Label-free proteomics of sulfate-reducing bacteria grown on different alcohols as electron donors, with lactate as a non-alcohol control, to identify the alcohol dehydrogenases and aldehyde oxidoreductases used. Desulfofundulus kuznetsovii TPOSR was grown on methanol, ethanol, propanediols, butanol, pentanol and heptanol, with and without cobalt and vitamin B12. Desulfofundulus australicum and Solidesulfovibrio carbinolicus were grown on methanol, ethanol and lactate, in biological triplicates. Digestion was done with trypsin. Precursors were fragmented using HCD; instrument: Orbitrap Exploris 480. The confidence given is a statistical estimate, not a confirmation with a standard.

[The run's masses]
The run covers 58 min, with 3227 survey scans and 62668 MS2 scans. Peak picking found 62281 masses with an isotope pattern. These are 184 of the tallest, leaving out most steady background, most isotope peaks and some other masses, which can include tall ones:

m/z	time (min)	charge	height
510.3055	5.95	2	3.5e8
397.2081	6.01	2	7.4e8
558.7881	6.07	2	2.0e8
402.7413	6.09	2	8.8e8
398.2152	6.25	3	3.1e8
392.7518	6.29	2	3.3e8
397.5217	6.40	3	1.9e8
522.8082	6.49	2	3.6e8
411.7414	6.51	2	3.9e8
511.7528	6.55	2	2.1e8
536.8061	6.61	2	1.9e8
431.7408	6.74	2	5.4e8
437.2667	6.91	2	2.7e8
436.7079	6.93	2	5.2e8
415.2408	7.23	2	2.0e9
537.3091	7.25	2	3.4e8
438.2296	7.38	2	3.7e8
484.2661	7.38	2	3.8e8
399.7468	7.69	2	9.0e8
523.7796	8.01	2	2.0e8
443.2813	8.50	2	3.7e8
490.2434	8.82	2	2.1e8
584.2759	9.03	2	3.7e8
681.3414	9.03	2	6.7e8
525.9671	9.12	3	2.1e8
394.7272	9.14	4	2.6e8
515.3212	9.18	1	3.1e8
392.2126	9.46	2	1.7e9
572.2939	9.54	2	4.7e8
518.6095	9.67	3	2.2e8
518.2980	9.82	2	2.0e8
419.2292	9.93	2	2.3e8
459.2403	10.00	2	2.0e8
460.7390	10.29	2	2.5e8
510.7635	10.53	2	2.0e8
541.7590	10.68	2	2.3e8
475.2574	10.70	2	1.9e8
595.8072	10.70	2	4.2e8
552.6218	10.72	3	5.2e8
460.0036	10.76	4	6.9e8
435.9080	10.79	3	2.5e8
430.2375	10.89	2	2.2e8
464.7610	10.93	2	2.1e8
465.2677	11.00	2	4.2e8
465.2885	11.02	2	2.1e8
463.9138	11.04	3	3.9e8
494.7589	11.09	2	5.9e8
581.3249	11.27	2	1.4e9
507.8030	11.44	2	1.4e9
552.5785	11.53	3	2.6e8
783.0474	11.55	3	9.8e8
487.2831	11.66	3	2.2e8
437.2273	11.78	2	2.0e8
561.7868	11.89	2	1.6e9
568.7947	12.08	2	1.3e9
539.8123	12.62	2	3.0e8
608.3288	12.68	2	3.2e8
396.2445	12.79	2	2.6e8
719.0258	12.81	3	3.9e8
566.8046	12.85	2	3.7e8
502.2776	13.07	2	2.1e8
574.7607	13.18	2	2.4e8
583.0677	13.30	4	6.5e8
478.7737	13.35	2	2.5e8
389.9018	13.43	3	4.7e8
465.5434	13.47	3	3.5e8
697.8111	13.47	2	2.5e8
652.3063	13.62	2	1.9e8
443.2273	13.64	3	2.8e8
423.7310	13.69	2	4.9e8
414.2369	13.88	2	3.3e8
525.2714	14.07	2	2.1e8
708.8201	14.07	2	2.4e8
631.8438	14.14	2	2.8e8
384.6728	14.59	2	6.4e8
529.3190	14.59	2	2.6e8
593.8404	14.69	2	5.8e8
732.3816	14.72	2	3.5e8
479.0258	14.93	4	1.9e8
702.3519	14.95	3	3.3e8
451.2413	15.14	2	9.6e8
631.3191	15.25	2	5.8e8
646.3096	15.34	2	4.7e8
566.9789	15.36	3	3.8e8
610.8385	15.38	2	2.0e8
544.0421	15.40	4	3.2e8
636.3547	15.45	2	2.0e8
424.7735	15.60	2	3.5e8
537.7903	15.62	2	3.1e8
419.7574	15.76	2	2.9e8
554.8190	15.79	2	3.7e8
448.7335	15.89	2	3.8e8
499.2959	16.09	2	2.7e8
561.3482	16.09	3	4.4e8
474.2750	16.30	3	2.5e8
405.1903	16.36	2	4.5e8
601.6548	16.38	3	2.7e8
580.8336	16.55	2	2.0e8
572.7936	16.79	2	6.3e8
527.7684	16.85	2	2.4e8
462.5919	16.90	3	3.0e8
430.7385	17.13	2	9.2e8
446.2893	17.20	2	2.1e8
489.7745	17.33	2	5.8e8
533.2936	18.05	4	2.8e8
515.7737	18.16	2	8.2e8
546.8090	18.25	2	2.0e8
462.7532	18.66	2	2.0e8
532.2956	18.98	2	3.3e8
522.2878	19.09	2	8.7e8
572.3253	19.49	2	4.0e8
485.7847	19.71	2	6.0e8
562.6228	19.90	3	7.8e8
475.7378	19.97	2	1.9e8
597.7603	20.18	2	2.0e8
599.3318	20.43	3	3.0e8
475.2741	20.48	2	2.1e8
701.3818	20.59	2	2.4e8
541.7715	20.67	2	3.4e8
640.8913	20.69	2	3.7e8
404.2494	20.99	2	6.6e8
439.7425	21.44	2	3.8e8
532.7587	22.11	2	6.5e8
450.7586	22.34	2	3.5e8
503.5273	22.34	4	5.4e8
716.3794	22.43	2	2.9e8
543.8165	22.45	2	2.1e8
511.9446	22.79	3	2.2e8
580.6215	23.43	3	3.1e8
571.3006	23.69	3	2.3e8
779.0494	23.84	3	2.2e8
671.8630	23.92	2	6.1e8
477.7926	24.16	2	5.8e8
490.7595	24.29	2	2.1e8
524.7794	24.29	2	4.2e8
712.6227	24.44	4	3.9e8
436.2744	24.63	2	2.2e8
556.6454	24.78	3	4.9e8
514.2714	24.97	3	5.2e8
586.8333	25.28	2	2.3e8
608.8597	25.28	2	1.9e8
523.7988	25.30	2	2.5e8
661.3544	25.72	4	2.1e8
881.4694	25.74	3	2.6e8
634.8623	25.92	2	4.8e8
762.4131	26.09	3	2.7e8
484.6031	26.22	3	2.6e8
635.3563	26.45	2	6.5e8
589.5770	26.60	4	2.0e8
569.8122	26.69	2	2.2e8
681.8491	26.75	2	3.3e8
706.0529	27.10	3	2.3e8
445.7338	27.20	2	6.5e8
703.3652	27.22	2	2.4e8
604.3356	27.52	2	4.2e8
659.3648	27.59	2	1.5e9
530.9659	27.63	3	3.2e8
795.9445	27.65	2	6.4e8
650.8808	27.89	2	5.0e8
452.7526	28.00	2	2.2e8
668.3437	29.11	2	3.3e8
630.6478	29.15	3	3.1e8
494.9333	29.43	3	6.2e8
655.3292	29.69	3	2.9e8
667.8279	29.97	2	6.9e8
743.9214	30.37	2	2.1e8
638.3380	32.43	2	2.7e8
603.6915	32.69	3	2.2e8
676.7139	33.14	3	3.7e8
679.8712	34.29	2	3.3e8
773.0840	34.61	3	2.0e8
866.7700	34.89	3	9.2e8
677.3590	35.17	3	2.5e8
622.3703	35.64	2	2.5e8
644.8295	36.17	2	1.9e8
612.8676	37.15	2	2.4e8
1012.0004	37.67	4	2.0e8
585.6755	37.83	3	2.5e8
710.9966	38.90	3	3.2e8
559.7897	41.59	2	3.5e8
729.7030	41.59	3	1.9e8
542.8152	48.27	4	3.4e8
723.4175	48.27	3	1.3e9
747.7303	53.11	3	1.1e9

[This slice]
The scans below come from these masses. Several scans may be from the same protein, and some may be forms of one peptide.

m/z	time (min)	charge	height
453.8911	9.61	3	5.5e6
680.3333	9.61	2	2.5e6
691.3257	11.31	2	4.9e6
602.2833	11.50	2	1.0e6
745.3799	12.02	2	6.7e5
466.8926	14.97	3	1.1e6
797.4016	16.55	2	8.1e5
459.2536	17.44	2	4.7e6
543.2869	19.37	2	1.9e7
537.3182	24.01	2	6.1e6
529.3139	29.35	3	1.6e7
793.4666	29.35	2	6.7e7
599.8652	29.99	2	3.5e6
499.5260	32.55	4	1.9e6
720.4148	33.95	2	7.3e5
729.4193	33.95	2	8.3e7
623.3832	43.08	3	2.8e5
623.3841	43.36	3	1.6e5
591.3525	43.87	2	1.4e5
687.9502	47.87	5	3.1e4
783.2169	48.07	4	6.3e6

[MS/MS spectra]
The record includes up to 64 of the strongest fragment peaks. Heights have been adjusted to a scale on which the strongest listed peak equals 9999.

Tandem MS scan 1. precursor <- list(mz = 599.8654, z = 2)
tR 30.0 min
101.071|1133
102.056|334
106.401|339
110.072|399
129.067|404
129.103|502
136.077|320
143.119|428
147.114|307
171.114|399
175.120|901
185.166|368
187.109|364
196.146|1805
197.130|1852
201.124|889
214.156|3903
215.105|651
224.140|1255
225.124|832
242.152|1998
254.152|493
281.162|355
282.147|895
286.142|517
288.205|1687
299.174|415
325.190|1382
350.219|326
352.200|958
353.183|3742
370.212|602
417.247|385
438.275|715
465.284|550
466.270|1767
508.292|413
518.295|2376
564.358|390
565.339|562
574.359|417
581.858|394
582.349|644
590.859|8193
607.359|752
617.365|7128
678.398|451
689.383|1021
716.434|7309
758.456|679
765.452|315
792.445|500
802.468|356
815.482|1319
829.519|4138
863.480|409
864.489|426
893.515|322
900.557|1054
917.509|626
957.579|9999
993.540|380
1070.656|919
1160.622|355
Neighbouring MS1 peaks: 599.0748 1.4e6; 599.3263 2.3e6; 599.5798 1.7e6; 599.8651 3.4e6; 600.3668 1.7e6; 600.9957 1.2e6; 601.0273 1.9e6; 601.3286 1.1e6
Assignments: y9 at 957.579, prec-H2O^2+ at 590.859, y6 at 716.434, y5 at 617.365, y7 at 829.519, a2 at 214.156, b4-NH3 at 353.183, y4 at 518.295, b2 at 242.152, b5-NH3 at 466.270, y2 at 288.205, b2-H2O at 224.140, a1 at 101.071, y8 at 900.557, b4-H2O at 352.200, y10 at 1070.656, y1 at 175.120, b3-NH3 at 282.147, VT internal at 201.124, b2-NH3 at 225.124, b4 at 370.212, b6-NH3 at 565.339, b5-H2O at 465.284, LG-CO internal at 143.119, b3 at 299.174, GA internal at 129.067, LG internal at 171.114, b6-H2O at 564.358, y3 at 417.247, b3-H2O at 281.162, imm E at 102.056, b9-H2O at 893.515, b8-NH3 at 765.452
Rank 1: QLGALVVTELR, probability 0.99
From: Uncharacterized protein (C3Y92_14270, A0A4P6HMP6, Solidesulfovibrio carbinolicus)
Likely interfering peptide: VLHSAVANAEQISGVDIDNLTVK, charge 4, m/z 599.08; its peaks: y1 at 147.114, b3 at 350.219, b5 at 508.292, y5 at 574.359, b6 at 607.359, b7 at 678.398, y6 at 689.383, b8 at 792.445, y7 at 802.468, b9 at 863.480, y11 at 1160.622

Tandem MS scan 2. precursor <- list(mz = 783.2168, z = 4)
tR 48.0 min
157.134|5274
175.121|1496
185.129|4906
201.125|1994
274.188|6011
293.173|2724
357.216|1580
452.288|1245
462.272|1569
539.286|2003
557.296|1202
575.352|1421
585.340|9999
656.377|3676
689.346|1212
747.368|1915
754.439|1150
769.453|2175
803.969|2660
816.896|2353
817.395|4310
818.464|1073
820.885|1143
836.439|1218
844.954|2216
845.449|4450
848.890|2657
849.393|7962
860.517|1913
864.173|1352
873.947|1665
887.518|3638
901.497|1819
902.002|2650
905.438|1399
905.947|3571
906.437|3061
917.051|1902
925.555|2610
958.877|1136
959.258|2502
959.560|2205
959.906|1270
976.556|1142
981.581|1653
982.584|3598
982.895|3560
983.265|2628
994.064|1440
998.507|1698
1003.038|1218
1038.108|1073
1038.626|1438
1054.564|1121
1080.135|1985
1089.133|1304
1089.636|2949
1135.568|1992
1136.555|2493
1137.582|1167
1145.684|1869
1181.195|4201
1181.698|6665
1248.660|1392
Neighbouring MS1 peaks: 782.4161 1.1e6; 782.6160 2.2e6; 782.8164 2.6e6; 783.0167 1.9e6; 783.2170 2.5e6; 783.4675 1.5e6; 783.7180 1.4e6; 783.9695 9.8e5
Assignments: y5 at 585.340, b23^2+ 13C at 1181.698, y2 at 274.188, a2 at 157.134, b2 at 185.129, b23^2+ at 1181.195, y6 at 656.377, y25^3+ at 887.518, y28^3+ at 982.584, b21^2+ 13C at 1089.636, y5^2+ at 293.173, y15^2+ at 803.969, b18^2+ at 925.555, b8 at 769.453, VT internal at 201.125, b21-H2O^2+ at 1080.135, y16^2+ at 860.517, y17^2+ at 917.051, b22^2+ at 1145.684, y18^2+ at 981.581, b4 at 357.216, y1 at 175.121, b20^2+ at 1038.626, b21^2+ at 1089.133, b5-H2O at 452.288, y14^2+ at 754.439, y19^2+ at 1038.108
Rank 1: ALATLAEVTGKLELIVAREPTLALAPVDVR, probability 0.99
From: YfdX protein (C3Y92_06060, A0A4P6HNT1, Solidesulfovibrio carbinolicus)

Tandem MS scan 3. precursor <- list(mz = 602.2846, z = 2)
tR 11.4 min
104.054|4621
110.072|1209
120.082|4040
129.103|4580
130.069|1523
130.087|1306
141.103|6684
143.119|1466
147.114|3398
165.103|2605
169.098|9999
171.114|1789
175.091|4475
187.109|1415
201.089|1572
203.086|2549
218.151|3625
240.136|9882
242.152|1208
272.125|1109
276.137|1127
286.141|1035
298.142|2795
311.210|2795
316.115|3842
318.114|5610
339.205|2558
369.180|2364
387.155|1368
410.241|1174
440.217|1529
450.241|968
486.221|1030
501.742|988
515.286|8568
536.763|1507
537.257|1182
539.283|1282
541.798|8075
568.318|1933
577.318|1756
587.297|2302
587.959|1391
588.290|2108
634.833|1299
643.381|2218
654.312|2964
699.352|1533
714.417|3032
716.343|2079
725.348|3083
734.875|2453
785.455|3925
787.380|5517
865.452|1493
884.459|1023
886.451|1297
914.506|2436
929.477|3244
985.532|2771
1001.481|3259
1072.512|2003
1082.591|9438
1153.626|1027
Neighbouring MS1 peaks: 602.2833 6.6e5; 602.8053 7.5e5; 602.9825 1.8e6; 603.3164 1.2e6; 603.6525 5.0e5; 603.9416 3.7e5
Assignments: b3 at 318.114, y7 at 787.380, imm M at 104.054, y1-H2O at 129.103, a2 at 175.091, y2 at 218.151, y1 at 147.114, y9 at 1001.481, b2 at 203.086, y5 at 587.297, y6 at 716.343, y10 at 1072.512, y10^2+ at 536.763, y1-NH3 at 130.087, y8 at 886.451, imm H at 110.072, ADV internal at 286.141, y4 at 450.241
Rank 1: MADVAEHMTAK, probability 0.99
From: Uncharacterized protein (C3Y92_14270, A0A4P6HMP6, Solidesulfovibrio carbinolicus)

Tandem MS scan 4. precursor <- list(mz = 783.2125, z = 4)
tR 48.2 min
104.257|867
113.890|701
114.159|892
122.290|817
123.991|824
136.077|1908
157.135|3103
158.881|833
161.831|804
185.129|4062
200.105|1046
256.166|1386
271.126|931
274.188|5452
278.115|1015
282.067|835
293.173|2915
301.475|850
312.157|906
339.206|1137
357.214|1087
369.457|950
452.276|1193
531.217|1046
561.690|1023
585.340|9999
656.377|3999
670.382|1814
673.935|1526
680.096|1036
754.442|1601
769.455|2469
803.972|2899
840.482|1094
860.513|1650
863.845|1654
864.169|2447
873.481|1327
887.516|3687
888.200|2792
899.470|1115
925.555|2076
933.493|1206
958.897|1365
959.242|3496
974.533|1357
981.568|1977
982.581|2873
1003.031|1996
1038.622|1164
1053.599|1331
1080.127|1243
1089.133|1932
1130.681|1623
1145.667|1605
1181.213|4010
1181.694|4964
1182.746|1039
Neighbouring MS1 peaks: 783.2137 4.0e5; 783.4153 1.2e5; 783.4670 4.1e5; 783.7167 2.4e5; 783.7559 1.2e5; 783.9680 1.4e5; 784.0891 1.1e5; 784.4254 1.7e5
The same precursor as scan 2 and at about the same time. Recurring here: that scan's y5^2+, y6, y14^2+, y15^2+, y16^2+, y18^2+, y25^3+ and y28^3+.
Assignments: y5 at 585.340, y2 at 274.188, b2 at 185.129, b23^2+ at 1181.213, y6 at 656.377, y25^3+ at 887.516, a2 at 157.135, y5^2+ at 293.173, y15^2+ at 803.972, y28^3+ at 982.581, b8 at 769.455, b18^2+ at 925.555, y18^2+ at 981.568, b21^2+ at 1089.133, b7 at 670.382, y24^3+ at 863.845, y16^2+ at 860.513, y21^2+ at 1130.681, b22^2+ at 1145.667, y14^2+ at 754.442, b3 at 256.166, y27^3+ at 958.897, b21-H2O^2+ at 1080.127, b20^2+ at 1038.622, b4-H2O at 339.206, b4 at 357.214, PVD internal at 312.157
Rank 1: ALATLAEVTGKLELIVAREPTLALAPVDVR, probability 0.90
From: YfdX protein (C3Y92_06060, A0A4P6HNT1, Solidesulfovibrio carbinolicus)

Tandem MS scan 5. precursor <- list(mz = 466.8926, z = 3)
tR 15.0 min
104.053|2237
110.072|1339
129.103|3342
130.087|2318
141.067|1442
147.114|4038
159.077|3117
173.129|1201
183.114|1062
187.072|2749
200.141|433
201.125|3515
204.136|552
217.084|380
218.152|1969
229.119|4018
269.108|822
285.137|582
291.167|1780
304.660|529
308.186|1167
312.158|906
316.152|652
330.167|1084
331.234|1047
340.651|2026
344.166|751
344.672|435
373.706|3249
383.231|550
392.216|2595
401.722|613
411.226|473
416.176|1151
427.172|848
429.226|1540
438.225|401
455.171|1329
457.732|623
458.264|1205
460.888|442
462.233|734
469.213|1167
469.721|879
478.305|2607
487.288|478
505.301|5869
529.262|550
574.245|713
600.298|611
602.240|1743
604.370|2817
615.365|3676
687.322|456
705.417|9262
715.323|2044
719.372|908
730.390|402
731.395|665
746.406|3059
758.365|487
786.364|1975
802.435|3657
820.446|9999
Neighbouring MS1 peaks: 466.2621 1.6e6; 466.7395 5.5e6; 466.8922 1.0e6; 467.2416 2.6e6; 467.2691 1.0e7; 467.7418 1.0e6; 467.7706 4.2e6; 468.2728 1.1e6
Assignments: none
Rank 1: unidentified

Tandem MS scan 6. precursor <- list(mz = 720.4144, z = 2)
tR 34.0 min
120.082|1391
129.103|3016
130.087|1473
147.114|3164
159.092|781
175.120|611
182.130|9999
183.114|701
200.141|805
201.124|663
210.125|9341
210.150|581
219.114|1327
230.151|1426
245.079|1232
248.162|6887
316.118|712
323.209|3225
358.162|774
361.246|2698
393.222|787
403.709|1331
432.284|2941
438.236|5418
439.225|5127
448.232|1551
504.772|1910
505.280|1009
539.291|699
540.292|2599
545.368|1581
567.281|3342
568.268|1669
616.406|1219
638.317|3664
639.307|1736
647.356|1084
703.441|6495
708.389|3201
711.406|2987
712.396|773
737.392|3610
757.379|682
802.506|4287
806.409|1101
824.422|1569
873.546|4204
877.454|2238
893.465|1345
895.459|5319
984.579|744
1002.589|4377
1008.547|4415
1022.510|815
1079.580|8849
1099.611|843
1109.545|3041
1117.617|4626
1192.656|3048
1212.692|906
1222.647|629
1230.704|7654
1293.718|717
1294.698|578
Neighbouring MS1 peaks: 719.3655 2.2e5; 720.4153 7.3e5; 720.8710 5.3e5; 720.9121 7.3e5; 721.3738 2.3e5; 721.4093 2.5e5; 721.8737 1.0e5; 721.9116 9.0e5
Assignments: none
Rank 1: no confident match

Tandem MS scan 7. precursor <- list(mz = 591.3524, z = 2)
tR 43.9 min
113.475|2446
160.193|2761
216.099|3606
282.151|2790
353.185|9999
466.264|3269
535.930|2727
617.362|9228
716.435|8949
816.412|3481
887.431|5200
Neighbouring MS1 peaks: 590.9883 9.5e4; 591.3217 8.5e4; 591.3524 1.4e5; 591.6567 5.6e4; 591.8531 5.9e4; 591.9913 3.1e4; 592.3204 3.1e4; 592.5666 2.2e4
Relative to scan 1, the neutral mass is about 17.03 Da lighter. The peaks in common include that scan's y5 and y6. Moved by the same mass: scan 1's b4 to 353.185.
Assignments: b4 at 353.185, y5 at 617.362, y6 at 716.435, b5 at 466.264
Rank 1: [-17.0265]-QLGALVVTELR, probability 0.90
From: Uncharacterized protein (C3Y92_14270, A0A4P6HMP6, Solidesulfovibrio carbinolicus)

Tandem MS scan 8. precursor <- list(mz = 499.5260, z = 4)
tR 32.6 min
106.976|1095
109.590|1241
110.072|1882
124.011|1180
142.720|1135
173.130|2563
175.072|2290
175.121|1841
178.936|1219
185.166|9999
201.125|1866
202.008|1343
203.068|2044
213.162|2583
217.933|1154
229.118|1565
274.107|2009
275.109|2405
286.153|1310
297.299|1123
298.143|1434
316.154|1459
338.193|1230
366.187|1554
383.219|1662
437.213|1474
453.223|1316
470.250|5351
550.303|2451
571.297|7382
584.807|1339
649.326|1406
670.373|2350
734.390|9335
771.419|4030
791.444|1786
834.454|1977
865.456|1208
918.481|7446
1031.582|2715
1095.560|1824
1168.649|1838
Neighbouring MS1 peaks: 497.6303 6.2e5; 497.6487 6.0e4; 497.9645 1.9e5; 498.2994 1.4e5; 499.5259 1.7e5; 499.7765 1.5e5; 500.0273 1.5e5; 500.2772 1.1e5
Assignments: a2 at 185.166, y13^2+ at 734.390, y8 at 918.481, y5 at 571.297, y4 at 470.250, y7 at 771.419, y9 at 1031.582, b2 at 213.162, SL-CO internal at 173.130, y6 at 670.373, DS-CO internal at 175.072, DS internal at 203.068, y15^2+ at 834.454, imm H at 110.072, SL internal at 201.125, y1 at 175.121, y10 at 1168.649, y3 at 383.219, LD internal at 229.118, y3-NH3 at 366.187, LDS internal at 316.154, LDS-H2O internal at 298.143, y11^2+ at 649.326, y10^2+ at 584.807, y4-NH3 at 453.223, y5^2+ at 286.153
Rank 1: VLDSLGIEHIFTVTSAHR, probability 0.99
From: N5-carboxyaminoimidazole ribonucleotide mutase (purE, A0A4P6HJ30, Solidesulfovibrio carbinolicus)

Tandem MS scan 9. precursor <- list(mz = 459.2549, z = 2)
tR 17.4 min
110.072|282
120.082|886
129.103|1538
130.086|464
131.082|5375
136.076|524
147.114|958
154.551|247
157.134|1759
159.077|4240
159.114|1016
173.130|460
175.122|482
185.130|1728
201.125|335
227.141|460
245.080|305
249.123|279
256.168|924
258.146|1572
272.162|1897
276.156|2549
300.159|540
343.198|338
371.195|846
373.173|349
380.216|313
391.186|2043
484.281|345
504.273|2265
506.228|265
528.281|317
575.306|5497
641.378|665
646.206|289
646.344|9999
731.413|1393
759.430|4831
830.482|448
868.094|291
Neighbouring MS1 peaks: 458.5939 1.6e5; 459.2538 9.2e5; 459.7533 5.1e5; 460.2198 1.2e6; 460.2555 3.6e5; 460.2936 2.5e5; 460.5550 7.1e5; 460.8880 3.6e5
Assignments: y6 at 646.344, y5 at 575.306, a2 at 131.082, y7 at 759.430, b2 at 159.077, y2 at 276.156, y4 at 504.273, y3 at 391.186, b3 at 272.162, AL-CO internal at 157.134, AL internal at 185.130, y2-H2O at 258.146, y1-H2O at 129.103, y1 at 147.114, ALA internal at 256.168, AALD internal at 371.195, ALD internal at 300.159, y1-NH3 at 130.086, y3-H2O at 373.173, b4 at 343.198, y7^2+ at 380.216, DE internal at 245.080
Rank 1: SALAALDEK, probability 0.99
From: YfdX protein (C3Y92_06060, A0A4P6HNT1, Solidesulfovibrio carbinolicus)

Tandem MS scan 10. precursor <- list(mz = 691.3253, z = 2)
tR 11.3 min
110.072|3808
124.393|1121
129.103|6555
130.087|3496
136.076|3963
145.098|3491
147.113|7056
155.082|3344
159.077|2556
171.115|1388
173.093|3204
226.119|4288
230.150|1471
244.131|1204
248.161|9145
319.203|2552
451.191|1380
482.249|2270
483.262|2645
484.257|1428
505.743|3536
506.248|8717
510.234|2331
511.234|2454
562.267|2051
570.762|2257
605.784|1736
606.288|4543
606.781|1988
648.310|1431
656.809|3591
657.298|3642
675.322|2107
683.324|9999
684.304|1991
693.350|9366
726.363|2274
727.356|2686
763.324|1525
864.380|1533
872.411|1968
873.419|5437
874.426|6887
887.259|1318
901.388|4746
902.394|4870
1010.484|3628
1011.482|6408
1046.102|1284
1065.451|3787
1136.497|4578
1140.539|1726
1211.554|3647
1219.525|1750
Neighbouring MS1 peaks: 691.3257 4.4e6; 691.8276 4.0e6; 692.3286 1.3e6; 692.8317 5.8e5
Assignments: y2 at 248.161, y1 at 147.113, y1-H2O at 129.103, b3-H2O at 226.119, imm Y at 136.076, imm H at 110.072, b6 at 657.298, y1-NH3 at 130.087, a2 at 145.098, b2-H2O at 155.082, b2 at 173.093, y3 at 319.203, b5 at 510.234, y7 at 872.411, y2-H2O at 230.150, b3 at 244.131
Rank 1: ATAEHFNEYATK, probability 0.99
From: Uncharacterized protein (C3Y92_14270, A0A4P6HMP6, Solidesulfovibrio carbinolicus)

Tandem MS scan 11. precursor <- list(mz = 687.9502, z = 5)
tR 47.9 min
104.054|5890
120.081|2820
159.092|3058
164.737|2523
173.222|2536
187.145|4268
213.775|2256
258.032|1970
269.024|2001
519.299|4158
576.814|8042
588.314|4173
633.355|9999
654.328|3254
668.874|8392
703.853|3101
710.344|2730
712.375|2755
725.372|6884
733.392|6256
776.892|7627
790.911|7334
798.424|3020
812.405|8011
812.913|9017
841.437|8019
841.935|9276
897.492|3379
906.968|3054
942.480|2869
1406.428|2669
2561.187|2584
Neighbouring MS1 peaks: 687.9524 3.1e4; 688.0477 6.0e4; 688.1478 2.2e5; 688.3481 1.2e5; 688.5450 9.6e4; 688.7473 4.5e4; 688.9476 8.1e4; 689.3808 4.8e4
Assignments: y11^2+ at 633.355, y15^2+ 13C at 841.935, b15^2+ 13C at 812.913, y12^2+ at 668.874, y10^2+ at 576.814, y15^2+ at 841.437, b15^2+ at 812.405, b14^2+ at 776.892, y14^2+ at 790.911, y6 at 725.372, y13^2+ at 733.392, imm M at 104.054, a2 at 187.145, y5 at 588.314, y9^2+ at 519.299, b8 at 897.492, b12-NH3^2+ at 654.328, b13-NH3^2+ at 703.853, y17^2+ at 942.480, imm F at 120.081, b13^2+ at 712.375
Rank 1: TIVHDLFANT[-18.0106]ETVEAMTDEALDALKHGEVQR, probability 0.15; or TIVHDLFANTET[-18.0106]VEAMTDEALDALKHGEVQR, probability 0.15
From: YfdX protein (C3Y92_06060, A0A4P6HNT1, Solidesulfovibrio carbinolicus), if the peptide is right

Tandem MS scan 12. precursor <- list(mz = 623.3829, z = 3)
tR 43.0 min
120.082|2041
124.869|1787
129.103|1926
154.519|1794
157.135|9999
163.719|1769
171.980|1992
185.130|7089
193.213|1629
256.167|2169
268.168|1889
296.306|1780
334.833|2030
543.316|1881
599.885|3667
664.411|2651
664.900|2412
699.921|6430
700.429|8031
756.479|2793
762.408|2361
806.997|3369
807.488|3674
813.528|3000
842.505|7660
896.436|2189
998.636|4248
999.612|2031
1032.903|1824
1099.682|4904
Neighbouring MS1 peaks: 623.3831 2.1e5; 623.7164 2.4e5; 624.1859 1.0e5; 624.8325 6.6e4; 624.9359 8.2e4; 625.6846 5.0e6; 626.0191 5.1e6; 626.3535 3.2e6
Assignments: a2 at 157.135, y6 at 700.429, y16^2+ at 842.505, b2 at 185.130, y13^2+ at 699.921, y10 at 1099.682, y9 at 998.636, y11^2+ at 599.885, y15^2+ at 806.997, y7 at 813.528, y12^2+ at 664.411, b3 at 256.167
Rank 1: ALATLAEVTGKLELIVAR, probability 0.99
From: YfdX protein (C3Y92_06060, A0A4P6HNT1, Solidesulfovibrio carbinolicus)

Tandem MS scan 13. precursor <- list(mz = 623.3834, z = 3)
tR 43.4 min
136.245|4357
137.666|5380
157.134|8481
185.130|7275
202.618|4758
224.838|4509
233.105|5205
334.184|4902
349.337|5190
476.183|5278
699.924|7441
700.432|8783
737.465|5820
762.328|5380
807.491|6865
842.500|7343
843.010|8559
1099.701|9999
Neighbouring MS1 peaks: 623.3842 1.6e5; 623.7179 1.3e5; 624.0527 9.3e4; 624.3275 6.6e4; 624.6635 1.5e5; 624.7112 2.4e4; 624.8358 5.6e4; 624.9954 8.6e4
The same precursor as scan 12 and at about the same time. Recurring here: that scan's b2, y6, y10, y13^2+ and y16^2+.
Assignments: y10 at 1099.701, y6 at 700.432, a2 at 157.134, y13^2+ at 699.924, y16^2+ at 842.500, b2 at 185.130
Rank 1: ALATLAEVTGKLELIVAR, probability 0.60
From: YfdX protein (C3Y92_06060, A0A4P6HNT1, Solidesulfovibrio carbinolicus), if the peptide is right

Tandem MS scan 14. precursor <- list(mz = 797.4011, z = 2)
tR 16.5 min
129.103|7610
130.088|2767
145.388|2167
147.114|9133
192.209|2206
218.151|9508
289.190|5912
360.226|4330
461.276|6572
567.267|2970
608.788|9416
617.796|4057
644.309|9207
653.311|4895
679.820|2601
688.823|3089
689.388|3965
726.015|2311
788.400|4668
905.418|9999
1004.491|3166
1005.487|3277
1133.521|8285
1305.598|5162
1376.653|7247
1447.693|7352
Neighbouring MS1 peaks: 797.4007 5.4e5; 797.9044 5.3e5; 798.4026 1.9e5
Assignments: b9 at 905.418, y2 at 218.151, b12-H2O^2+ at 608.788, b13-H2O^2+ at 644.309, y1 at 147.114, b11 at 1133.521, y1-H2O at 129.103, b15 at 1447.693, b14 at 1376.653, y5 at 461.276, y3 at 289.190, b13^2+ at 653.311, prec-H2O^2+ at 788.400, y4 at 360.226, b12^2+ at 617.796, y7 at 689.388, b10 13C at 1005.487, b10 at 1004.491, b14^2+ at 688.823, b11^2+ at 567.267, y1-NH3 at 130.088, b14-H2O^2+ at 679.820
Rank 1: AAREGFASDVETAAAK, probability 0.90
From: N5-carboxyaminoimidazole ribonucleotide mutase (purE, A0A4P6HJ30, Solidesulfovibrio carbinolicus)

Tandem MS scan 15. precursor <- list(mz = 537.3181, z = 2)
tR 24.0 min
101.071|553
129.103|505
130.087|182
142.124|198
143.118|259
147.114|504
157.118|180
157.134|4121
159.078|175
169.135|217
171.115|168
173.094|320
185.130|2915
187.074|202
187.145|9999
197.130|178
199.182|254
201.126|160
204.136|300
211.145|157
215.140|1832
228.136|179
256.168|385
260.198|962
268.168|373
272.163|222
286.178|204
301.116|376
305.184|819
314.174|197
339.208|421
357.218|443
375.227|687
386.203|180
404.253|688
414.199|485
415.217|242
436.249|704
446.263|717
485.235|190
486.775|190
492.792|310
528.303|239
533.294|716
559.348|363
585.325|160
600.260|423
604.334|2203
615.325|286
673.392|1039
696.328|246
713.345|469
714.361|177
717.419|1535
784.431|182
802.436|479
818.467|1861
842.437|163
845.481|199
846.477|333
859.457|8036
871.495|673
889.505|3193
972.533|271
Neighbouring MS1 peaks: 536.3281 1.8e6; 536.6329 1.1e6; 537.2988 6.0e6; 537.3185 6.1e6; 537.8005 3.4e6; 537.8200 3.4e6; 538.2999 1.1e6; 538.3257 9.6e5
Compared with scan 12, this peptide measures about 794.51 Da lighter. The peaks in common include scan 12's b2 and b3. Moved by the same mass: that scan's y9 to 204.136 (y2 here), y10 to 305.184 (y3 here).
Assignments: a2 at 157.134, y9 at 889.505, b2 at 185.130, y6 at 604.334, y8 at 818.467, y7 at 717.419, y3 at 305.184, y5 at 533.294, y9-H2O^2+ at 436.249, y4 at 404.253, y9-H2O at 871.495, y1-H2O at 129.103, y1 at 147.114, b4 at 357.218, b4-H2O at 339.208, b3 at 256.168, LAT-H2O internal at 268.168, y10-H2O^2+ at 492.792, y2 at 204.136, LAT internal at 286.178, LAE internal at 314.174, y1-NH3 at 130.087
Rank 1: ALATLAEVTGK, probability 0.99
From: YfdX protein (C3Y92_06060, A0A4P6HNT1, Solidesulfovibrio carbinolicus)

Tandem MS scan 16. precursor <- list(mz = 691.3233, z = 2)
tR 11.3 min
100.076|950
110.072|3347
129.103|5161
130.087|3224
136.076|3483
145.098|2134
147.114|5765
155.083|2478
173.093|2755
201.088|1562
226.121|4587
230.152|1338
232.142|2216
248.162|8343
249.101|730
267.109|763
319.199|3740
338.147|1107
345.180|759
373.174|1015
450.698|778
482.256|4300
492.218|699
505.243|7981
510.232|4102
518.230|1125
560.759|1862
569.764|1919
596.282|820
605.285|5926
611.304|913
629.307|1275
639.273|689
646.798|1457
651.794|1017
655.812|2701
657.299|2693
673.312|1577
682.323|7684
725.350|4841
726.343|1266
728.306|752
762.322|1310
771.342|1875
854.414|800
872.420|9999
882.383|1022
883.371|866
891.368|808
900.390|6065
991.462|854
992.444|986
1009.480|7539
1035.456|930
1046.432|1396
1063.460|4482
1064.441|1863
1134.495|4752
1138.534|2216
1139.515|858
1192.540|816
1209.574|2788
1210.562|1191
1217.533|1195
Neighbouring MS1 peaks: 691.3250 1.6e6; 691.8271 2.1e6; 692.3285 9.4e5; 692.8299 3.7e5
Same precursor as scan 10 and at about the same time. The peaks in common include scan 10's b2, b5, b6, y1, y2, y3 and y7.
Assignments: y7 at 872.420, y2 at 248.162, y8^2+ at 505.243, prec-H2O^2+ at 682.323, y8 at 1009.480, b8 at 900.390, y10^2+ at 605.285, y1 at 147.114, y1-H2O at 129.103, y6 at 725.350, b10 at 1134.495, b3-H2O at 226.121, b9 at 1063.460, b5 at 510.232, y3 at 319.199, imm Y at 136.076, imm H at 110.072, y1-NH3 at 130.087, y10 at 1209.574, b2 at 173.093, y11^2+ at 655.812, b6 at 657.299, b2-H2O at 155.083, y9 at 1138.534, a2 at 145.098, y9^2+ at 569.764, b7 at 771.342, y9-H2O^2+ at 560.759, AE internal at 201.088, y11-H2O^2+ at 646.798, b9-NH3 at 1046.432, y2-H2O at 230.152, a6 at 629.307, b11-H2O at 1217.533, AEH internal at 338.147, b8-H2O at 882.383, b4 at 373.174, y8-NH3 at 992.444, a9 at 1035.456, y5 at 611.304, b8-NH3 at 883.371, y8-H2O at 991.462, y10-H2O^2+ at 596.282, y10-NH3 at 1192.540, y7-H2O at 854.414, b8^2+ at 450.698, EH internal at 267.109, a4 at 345.180, EH-H2O internal at 249.101, b5-H2O at 492.218
Rank 1: ATAEHFNEYATK, probability 0.90
From: Uncharacterized protein (C3Y92_14270, A0A4P6HMP6, Solidesulfovibrio carbinolicus)

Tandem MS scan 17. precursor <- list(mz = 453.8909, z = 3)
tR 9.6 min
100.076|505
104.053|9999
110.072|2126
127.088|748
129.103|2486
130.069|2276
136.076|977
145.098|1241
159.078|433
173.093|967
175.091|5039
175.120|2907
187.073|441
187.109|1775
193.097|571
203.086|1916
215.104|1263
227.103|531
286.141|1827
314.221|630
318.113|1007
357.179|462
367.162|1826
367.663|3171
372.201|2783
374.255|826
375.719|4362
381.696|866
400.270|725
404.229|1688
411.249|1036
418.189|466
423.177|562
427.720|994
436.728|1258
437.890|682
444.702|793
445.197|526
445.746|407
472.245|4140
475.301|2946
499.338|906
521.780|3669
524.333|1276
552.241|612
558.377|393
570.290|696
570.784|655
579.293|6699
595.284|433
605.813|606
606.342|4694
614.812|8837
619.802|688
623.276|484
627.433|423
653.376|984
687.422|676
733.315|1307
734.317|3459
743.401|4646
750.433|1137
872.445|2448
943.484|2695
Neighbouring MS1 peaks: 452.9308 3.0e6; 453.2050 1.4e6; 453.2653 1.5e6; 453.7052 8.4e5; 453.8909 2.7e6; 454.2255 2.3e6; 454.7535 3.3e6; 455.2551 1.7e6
Relative to scan 3, this peptide measures about 156.10 Da heavier. Shared peaks include scan 3's b2 and b3. Moved by the same mass: that scan's y2 to 374.255 (y3 here), y4 to 606.342 (y5 here), y5 to 743.401 (y6 here), y6 to 872.445 (y7 here), y7 to 943.484 (y8 here).
Assignments: imm M at 104.053, y11^2+ at 614.812, y10^2+ at 579.293, a2 at 175.091, y5 at 606.342, y6 at 743.401, y8^2+ at 472.245, y9^2+ at 521.780, y4 at 475.301, y1 at 175.120, y6^2+ at 372.201, y8 at 943.484, y7 at 872.445, imm H at 110.072, b2 at 203.086, ADV internal at 286.141, DV-CO internal at 187.109, DV internal at 215.104, y7^2+ at 436.728, TA-CO internal at 145.098, b3 at 318.113, y7-H2O^2+ at 427.720, TA internal at 173.093, y3 at 374.255, y10-H2O^2+ at 570.290, y10-NH3^2+ at 570.784, y11-H2O^2+ at 605.813, ADVA internal at 357.179, AD internal at 187.073
Rank 1: MADVAEHMTAKR, probability 0.99
From: Uncharacterized protein (C3Y92_14270, A0A4P6HMP6, Solidesulfovibrio carbinolicus)
Likely interfering peptide: TGPEIHVR, charge 2, m/z 454.75; its peaks: b2 at 159.078, y3 at 411.249, y4 at 524.333, y5 at 653.376, y6 at 750.433

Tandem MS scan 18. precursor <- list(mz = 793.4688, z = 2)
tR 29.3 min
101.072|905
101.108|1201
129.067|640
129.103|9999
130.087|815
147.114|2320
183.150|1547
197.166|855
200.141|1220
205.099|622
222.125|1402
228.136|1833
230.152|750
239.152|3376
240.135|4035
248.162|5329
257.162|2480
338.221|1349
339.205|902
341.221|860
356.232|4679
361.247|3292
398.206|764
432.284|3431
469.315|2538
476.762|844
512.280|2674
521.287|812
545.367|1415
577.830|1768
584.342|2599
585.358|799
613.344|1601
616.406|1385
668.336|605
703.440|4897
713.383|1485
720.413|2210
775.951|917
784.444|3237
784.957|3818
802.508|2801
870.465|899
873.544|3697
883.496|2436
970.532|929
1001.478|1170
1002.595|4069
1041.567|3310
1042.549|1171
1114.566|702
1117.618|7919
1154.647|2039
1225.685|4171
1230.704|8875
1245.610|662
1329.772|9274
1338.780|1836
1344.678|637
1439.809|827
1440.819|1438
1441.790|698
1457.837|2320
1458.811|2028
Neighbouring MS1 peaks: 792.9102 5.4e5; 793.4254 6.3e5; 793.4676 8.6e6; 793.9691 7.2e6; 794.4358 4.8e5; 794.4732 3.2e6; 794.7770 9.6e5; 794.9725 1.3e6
Assignments: y1-H2O at 129.103, y13 at 1329.772, y12 at 1230.704, y11 at 1117.618, y2 at 248.162, y7 at 703.440, b3 at 356.232, b12 at 1225.685, y10 at 1002.595, b2-NH3 at 240.135, prec-NH3^2+ at 784.957, y9 at 873.544, y4 at 432.284, b2-H2O at 239.152, b10 at 1041.567, y3 at 361.247, y8 at 802.508, b10-H2O^2+ at 512.280, b5 at 584.342, b4 at 469.315, b2 at 257.162, b8 at 883.496, y1 at 147.114, y14 at 1457.837, b14^2+ at 720.413, b11 at 1154.647, b13 at 1338.780, QV internal at 228.136, b11^2+ at 577.830, b12^2+ at 613.344, b6 at 713.383, y14-NH3 at 1440.819, y5 at 545.367, y6 at 616.406, b3-H2O at 338.221, QV-CO internal at 200.141, a1 at 101.108, b9 at 970.532, imm Q at 101.072, b3-NH3 at 339.205, QVL internal at 341.221, b9-H2O^2+ at 476.762, b14 at 1439.809, y1-NH3 at 130.087, b10^2+ at 521.287, y2-H2O at 230.152
Rank 1: KQVLDEAVSALALTK, probability 0.99
From: YfdX protein (C3Y92_06060, A0A4P6HNT1, Solidesulfovibrio carbinolicus)

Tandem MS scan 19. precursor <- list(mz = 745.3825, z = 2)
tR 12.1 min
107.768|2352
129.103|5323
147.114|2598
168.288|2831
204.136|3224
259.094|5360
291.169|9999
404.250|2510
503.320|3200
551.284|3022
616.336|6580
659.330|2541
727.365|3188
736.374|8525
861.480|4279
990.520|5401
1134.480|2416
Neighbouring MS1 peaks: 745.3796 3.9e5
Assignments: none
Rank 1: none found

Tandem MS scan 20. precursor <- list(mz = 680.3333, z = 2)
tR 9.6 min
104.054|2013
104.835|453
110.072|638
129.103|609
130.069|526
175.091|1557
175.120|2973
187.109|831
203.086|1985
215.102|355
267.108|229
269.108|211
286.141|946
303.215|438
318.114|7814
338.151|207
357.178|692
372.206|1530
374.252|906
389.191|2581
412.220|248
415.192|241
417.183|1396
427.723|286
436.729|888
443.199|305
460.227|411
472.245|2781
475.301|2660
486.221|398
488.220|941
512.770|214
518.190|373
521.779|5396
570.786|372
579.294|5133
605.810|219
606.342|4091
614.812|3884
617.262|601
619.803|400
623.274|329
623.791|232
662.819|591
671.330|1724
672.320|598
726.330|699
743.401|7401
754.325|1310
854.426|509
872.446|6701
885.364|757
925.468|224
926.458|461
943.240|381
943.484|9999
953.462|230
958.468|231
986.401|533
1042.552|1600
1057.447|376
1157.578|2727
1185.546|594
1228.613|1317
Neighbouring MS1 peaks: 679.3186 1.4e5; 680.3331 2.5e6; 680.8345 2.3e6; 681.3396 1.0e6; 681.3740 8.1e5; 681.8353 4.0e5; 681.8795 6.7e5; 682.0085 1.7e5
Same neutral mass as scan 17, in a different charge state and at about the same time. Shared peaks include scan 17's y6^2+, y7, y7^2+, y8, y8^2+, y9^2+, y10^2+ and y11^2+.
Assignments: y8 at 943.484, b3 at 318.114, y6 at 743.401, y7 at 872.446, y9^2+ at 521.779, y10^2+ at 579.294, y5 at 606.342, y11^2+ at 614.812, y1 at 175.120, y8^2+ at 472.245, y10 at 1157.578, y4 at 475.301, imm M at 104.054, b2 at 203.086, prec-H2O^2+ at 671.330, y9 at 1042.552, a2 at 175.091, y6^2+ at 372.206, b4 at 417.183, y11 at 1228.613, b7 at 754.325, ADV internal at 286.141, b5 at 488.220, y3 at 374.252, y7^2+ at 436.729, DV-CO internal at 187.109, b8 at 885.364, a7 at 726.330, ADVA internal at 357.178, imm H at 110.072, b6 at 617.262, b11 at 1185.546, y8-NH3 at 926.458, y2 at 303.215, a5 at 460.227, b10 at 1057.447, DV internal at 215.102, y7-H2O^2+ at 427.723, EH internal at 267.108, y8-H2O at 925.468, y11-H2O^2+ at 605.810, y9-H2O^2+ at 512.770, HM internal at 269.108, AEH internal at 338.151
Rank 1: MADVAEHMTAKR, probability 0.99
From: Uncharacterized protein (C3Y92_14270, A0A4P6HMP6, Solidesulfovibrio carbinolicus)

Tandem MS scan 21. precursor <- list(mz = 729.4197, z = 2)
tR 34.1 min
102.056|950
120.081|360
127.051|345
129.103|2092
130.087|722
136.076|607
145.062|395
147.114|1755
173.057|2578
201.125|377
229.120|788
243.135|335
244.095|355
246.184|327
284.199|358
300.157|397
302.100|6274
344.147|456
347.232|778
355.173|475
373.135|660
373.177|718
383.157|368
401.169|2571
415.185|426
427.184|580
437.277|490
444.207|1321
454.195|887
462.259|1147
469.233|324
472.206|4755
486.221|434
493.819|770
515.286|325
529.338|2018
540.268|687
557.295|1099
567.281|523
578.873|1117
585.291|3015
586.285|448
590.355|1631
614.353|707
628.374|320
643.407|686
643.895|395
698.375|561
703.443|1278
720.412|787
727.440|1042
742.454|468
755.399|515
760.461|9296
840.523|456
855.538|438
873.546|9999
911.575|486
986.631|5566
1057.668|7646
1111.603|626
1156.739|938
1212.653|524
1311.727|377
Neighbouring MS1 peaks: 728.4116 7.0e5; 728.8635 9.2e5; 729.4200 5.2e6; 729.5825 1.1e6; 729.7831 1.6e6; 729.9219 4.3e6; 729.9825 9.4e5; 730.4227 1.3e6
Compared with scan 18, this peptide measures about 128.10 Da lighter. The peaks in common include that scan's y1, y7 and y9. Shifted by that mass: scan 18's b6 to 585.291 (b5 here), b8 to 755.399 (b7 here), b14 to 1311.727 (b13 here).
Assignments: y9 at 873.546, b5 at 585.291, y1-H2O at 129.103, y1 at 147.114, y7 at 703.443, a5 at 557.295, imm E at 102.056, prec-H2O^2+ at 720.412, y1-NH3 at 130.087, b5-H2O at 567.281, b7 at 755.399, y9^2+ at 437.277, y9-H2O at 855.538, DEAV internal at 415.185, EAV internal at 300.157, b13 at 1311.727
Rank 1: QVLDEAVSALALTK, probability 0.60
From: YfdX protein (C3Y92_06060, A0A4P6HNT1, Solidesulfovibrio carbinolicus), if the peptide is right

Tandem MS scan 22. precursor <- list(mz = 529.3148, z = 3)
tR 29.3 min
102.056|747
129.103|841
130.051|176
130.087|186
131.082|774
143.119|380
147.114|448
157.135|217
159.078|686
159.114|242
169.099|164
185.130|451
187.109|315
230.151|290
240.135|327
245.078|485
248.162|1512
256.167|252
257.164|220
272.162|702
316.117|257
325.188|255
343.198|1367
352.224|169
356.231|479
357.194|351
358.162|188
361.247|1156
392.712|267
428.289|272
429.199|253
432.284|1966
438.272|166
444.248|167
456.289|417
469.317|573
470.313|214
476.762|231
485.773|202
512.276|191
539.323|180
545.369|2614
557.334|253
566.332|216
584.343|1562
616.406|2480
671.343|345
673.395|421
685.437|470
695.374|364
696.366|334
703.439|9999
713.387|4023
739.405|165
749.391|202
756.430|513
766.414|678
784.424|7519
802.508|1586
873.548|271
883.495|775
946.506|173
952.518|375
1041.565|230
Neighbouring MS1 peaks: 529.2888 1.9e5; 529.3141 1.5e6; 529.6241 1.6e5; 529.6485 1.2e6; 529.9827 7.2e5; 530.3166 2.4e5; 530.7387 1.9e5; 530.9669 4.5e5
Same neutral mass as scan 18, in a different charge state and at about the same time. The peaks in common include that scan's y2, y3, y4, y5, y6, y7, y8 and y9.
Assignments: y7 at 703.439, b7 at 784.424, b6 at 713.387, y5 at 545.369, y6 at 616.406, y4 at 432.284, y8 at 802.508, b5 at 584.343, y2 at 248.162, SALA internal at 343.198, y3 at 361.247, y1-H2O at 129.103, b8 at 883.495, SA-CO internal at 131.082, imm E at 102.056, SAL internal at 272.162, SA internal at 159.078, b7-H2O at 766.414, b4 at 469.317, a7 at 756.430, DE internal at 245.078, b3 at 356.231, AL internal at 185.130, y1 at 147.114, b9-H2O at 952.518, b6-H2O at 695.374, b6^2+ at 357.194, b6-NH3 at 696.366, b2-NH3 at 240.135, VS internal at 187.109, y2-H2O at 230.151, y9 at 873.548, b7^2+ at 392.712, DEA internal at 316.117, LDEA internal at 429.199, ALA internal at 256.167, VS-CO internal at 159.114, b9-H2O^2+ at 476.762, b10 at 1041.565, b2 at 257.164, AL-CO internal at 157.135, b5-H2O at 566.332, b10-H2O^2+ at 512.276, LDE internal at 358.162, y1-NH3 at 130.087, y7^2+ at 352.224, VS-H2O internal at 169.099
Rank 1: KQVLDEAVSALALTK, probability 0.99
From: YfdX protein (C3Y92_06060, A0A4P6HNT1, Solidesulfovibrio carbinolicus)

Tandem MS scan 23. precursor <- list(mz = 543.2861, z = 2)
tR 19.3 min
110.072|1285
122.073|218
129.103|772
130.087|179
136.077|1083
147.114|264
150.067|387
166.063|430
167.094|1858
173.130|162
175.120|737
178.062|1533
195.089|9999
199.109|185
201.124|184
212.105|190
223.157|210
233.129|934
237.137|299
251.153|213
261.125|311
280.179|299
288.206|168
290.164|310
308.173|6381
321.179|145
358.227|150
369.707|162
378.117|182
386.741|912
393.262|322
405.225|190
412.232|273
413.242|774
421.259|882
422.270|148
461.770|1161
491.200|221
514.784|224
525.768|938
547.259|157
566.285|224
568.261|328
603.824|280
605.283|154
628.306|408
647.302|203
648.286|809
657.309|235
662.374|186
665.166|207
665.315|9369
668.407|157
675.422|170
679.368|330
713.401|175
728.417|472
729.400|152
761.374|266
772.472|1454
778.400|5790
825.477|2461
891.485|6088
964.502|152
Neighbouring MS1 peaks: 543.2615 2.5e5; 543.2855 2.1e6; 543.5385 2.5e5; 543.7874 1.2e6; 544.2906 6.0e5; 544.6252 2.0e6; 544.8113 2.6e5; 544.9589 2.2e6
Assignments: none
Rank 1: none found

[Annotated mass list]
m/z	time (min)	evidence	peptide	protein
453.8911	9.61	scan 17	MADVAEHMTAKR	Uncharacterized protein (A0A4P6HMP6)
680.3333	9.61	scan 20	MADVAEHMTAKR	Uncharacterized protein (A0A4P6HMP6)
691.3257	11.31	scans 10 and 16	ATAEHFNEYATK	Uncharacterized protein (A0A4P6HMP6)
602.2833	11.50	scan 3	MADVAEHMTAK	Uncharacterized protein (A0A4P6HMP6)
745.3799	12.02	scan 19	unknown	-
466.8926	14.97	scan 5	unknown	-
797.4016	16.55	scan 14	AAREGFASDVETAAAK	purE
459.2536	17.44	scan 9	SALAALDEK	YfdX protein (A0A4P6HNT1)
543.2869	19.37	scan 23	unknown	-
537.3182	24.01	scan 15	ALATLAEVTGK	YfdX protein (A0A4P6HNT1)
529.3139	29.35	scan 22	KQVLDEAVSALALTK	YfdX protein (A0A4P6HNT1)
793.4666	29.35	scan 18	KQVLDEAVSALALTK	YfdX protein (A0A4P6HNT1)
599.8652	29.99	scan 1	QLGALVVTELR	Uncharacterized protein (A0A4P6HMP6)
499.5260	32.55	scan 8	VLDSLGIEHIFTVTSAHR	purE
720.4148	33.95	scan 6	unknown	-
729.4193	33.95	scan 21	QVLDEAVSALALTK (uncertain)	YfdX protein (A0A4P6HNT1), if the peptide is right
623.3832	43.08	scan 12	ALATLAEVTGKLELIVAR	YfdX protein (A0A4P6HNT1)
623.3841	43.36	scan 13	ALATLAEVTGKLELIVAR (uncertain)	YfdX protein (A0A4P6HNT1), if the peptide is right
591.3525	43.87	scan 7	[-17.0265]-QLGALVVTELR	Uncharacterized protein (A0A4P6HMP6)
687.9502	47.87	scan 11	TIVHDLFANT[-18.0106]ETVEAMTDEALDALKHGEVQR (only a guess)	YfdX protein (A0A4P6HNT1), if the peptide is right
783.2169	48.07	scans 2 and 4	ALATLAEVTGKLELIVAREPTLALAPVDVR	YfdX protein (A0A4P6HNT1)

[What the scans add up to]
- Scans 1, 3, 7, 10, 16, 17 and 20: 4 peptides of Uncharacterized protein (C3Y92_14270, A0A4P6HMP6, Solidesulfovibrio carbinolicus). These scans cover residues 32-43, 80-91 and 132-142 of its 151 residues.
- Scans 2, 4, 9, 12, 15, 18 and 22: 5 peptides of YfdX protein (C3Y92_06060, A0A4P6HNT1, Solidesulfovibrio carbinolicus). These scans cover residues 55-78 and 83-112 of its 295 residues. Scans 11, 13 and 21 may belong here too.
- Scans 8 and 14: 2 peptides of N5-carboxyaminoimidazole ribonucleotide mutase (purE, A0A4P6HJ30, Solidesulfovibrio carbinolicus). These scans cover residues 22-39 and 145-160 of its 165 residues.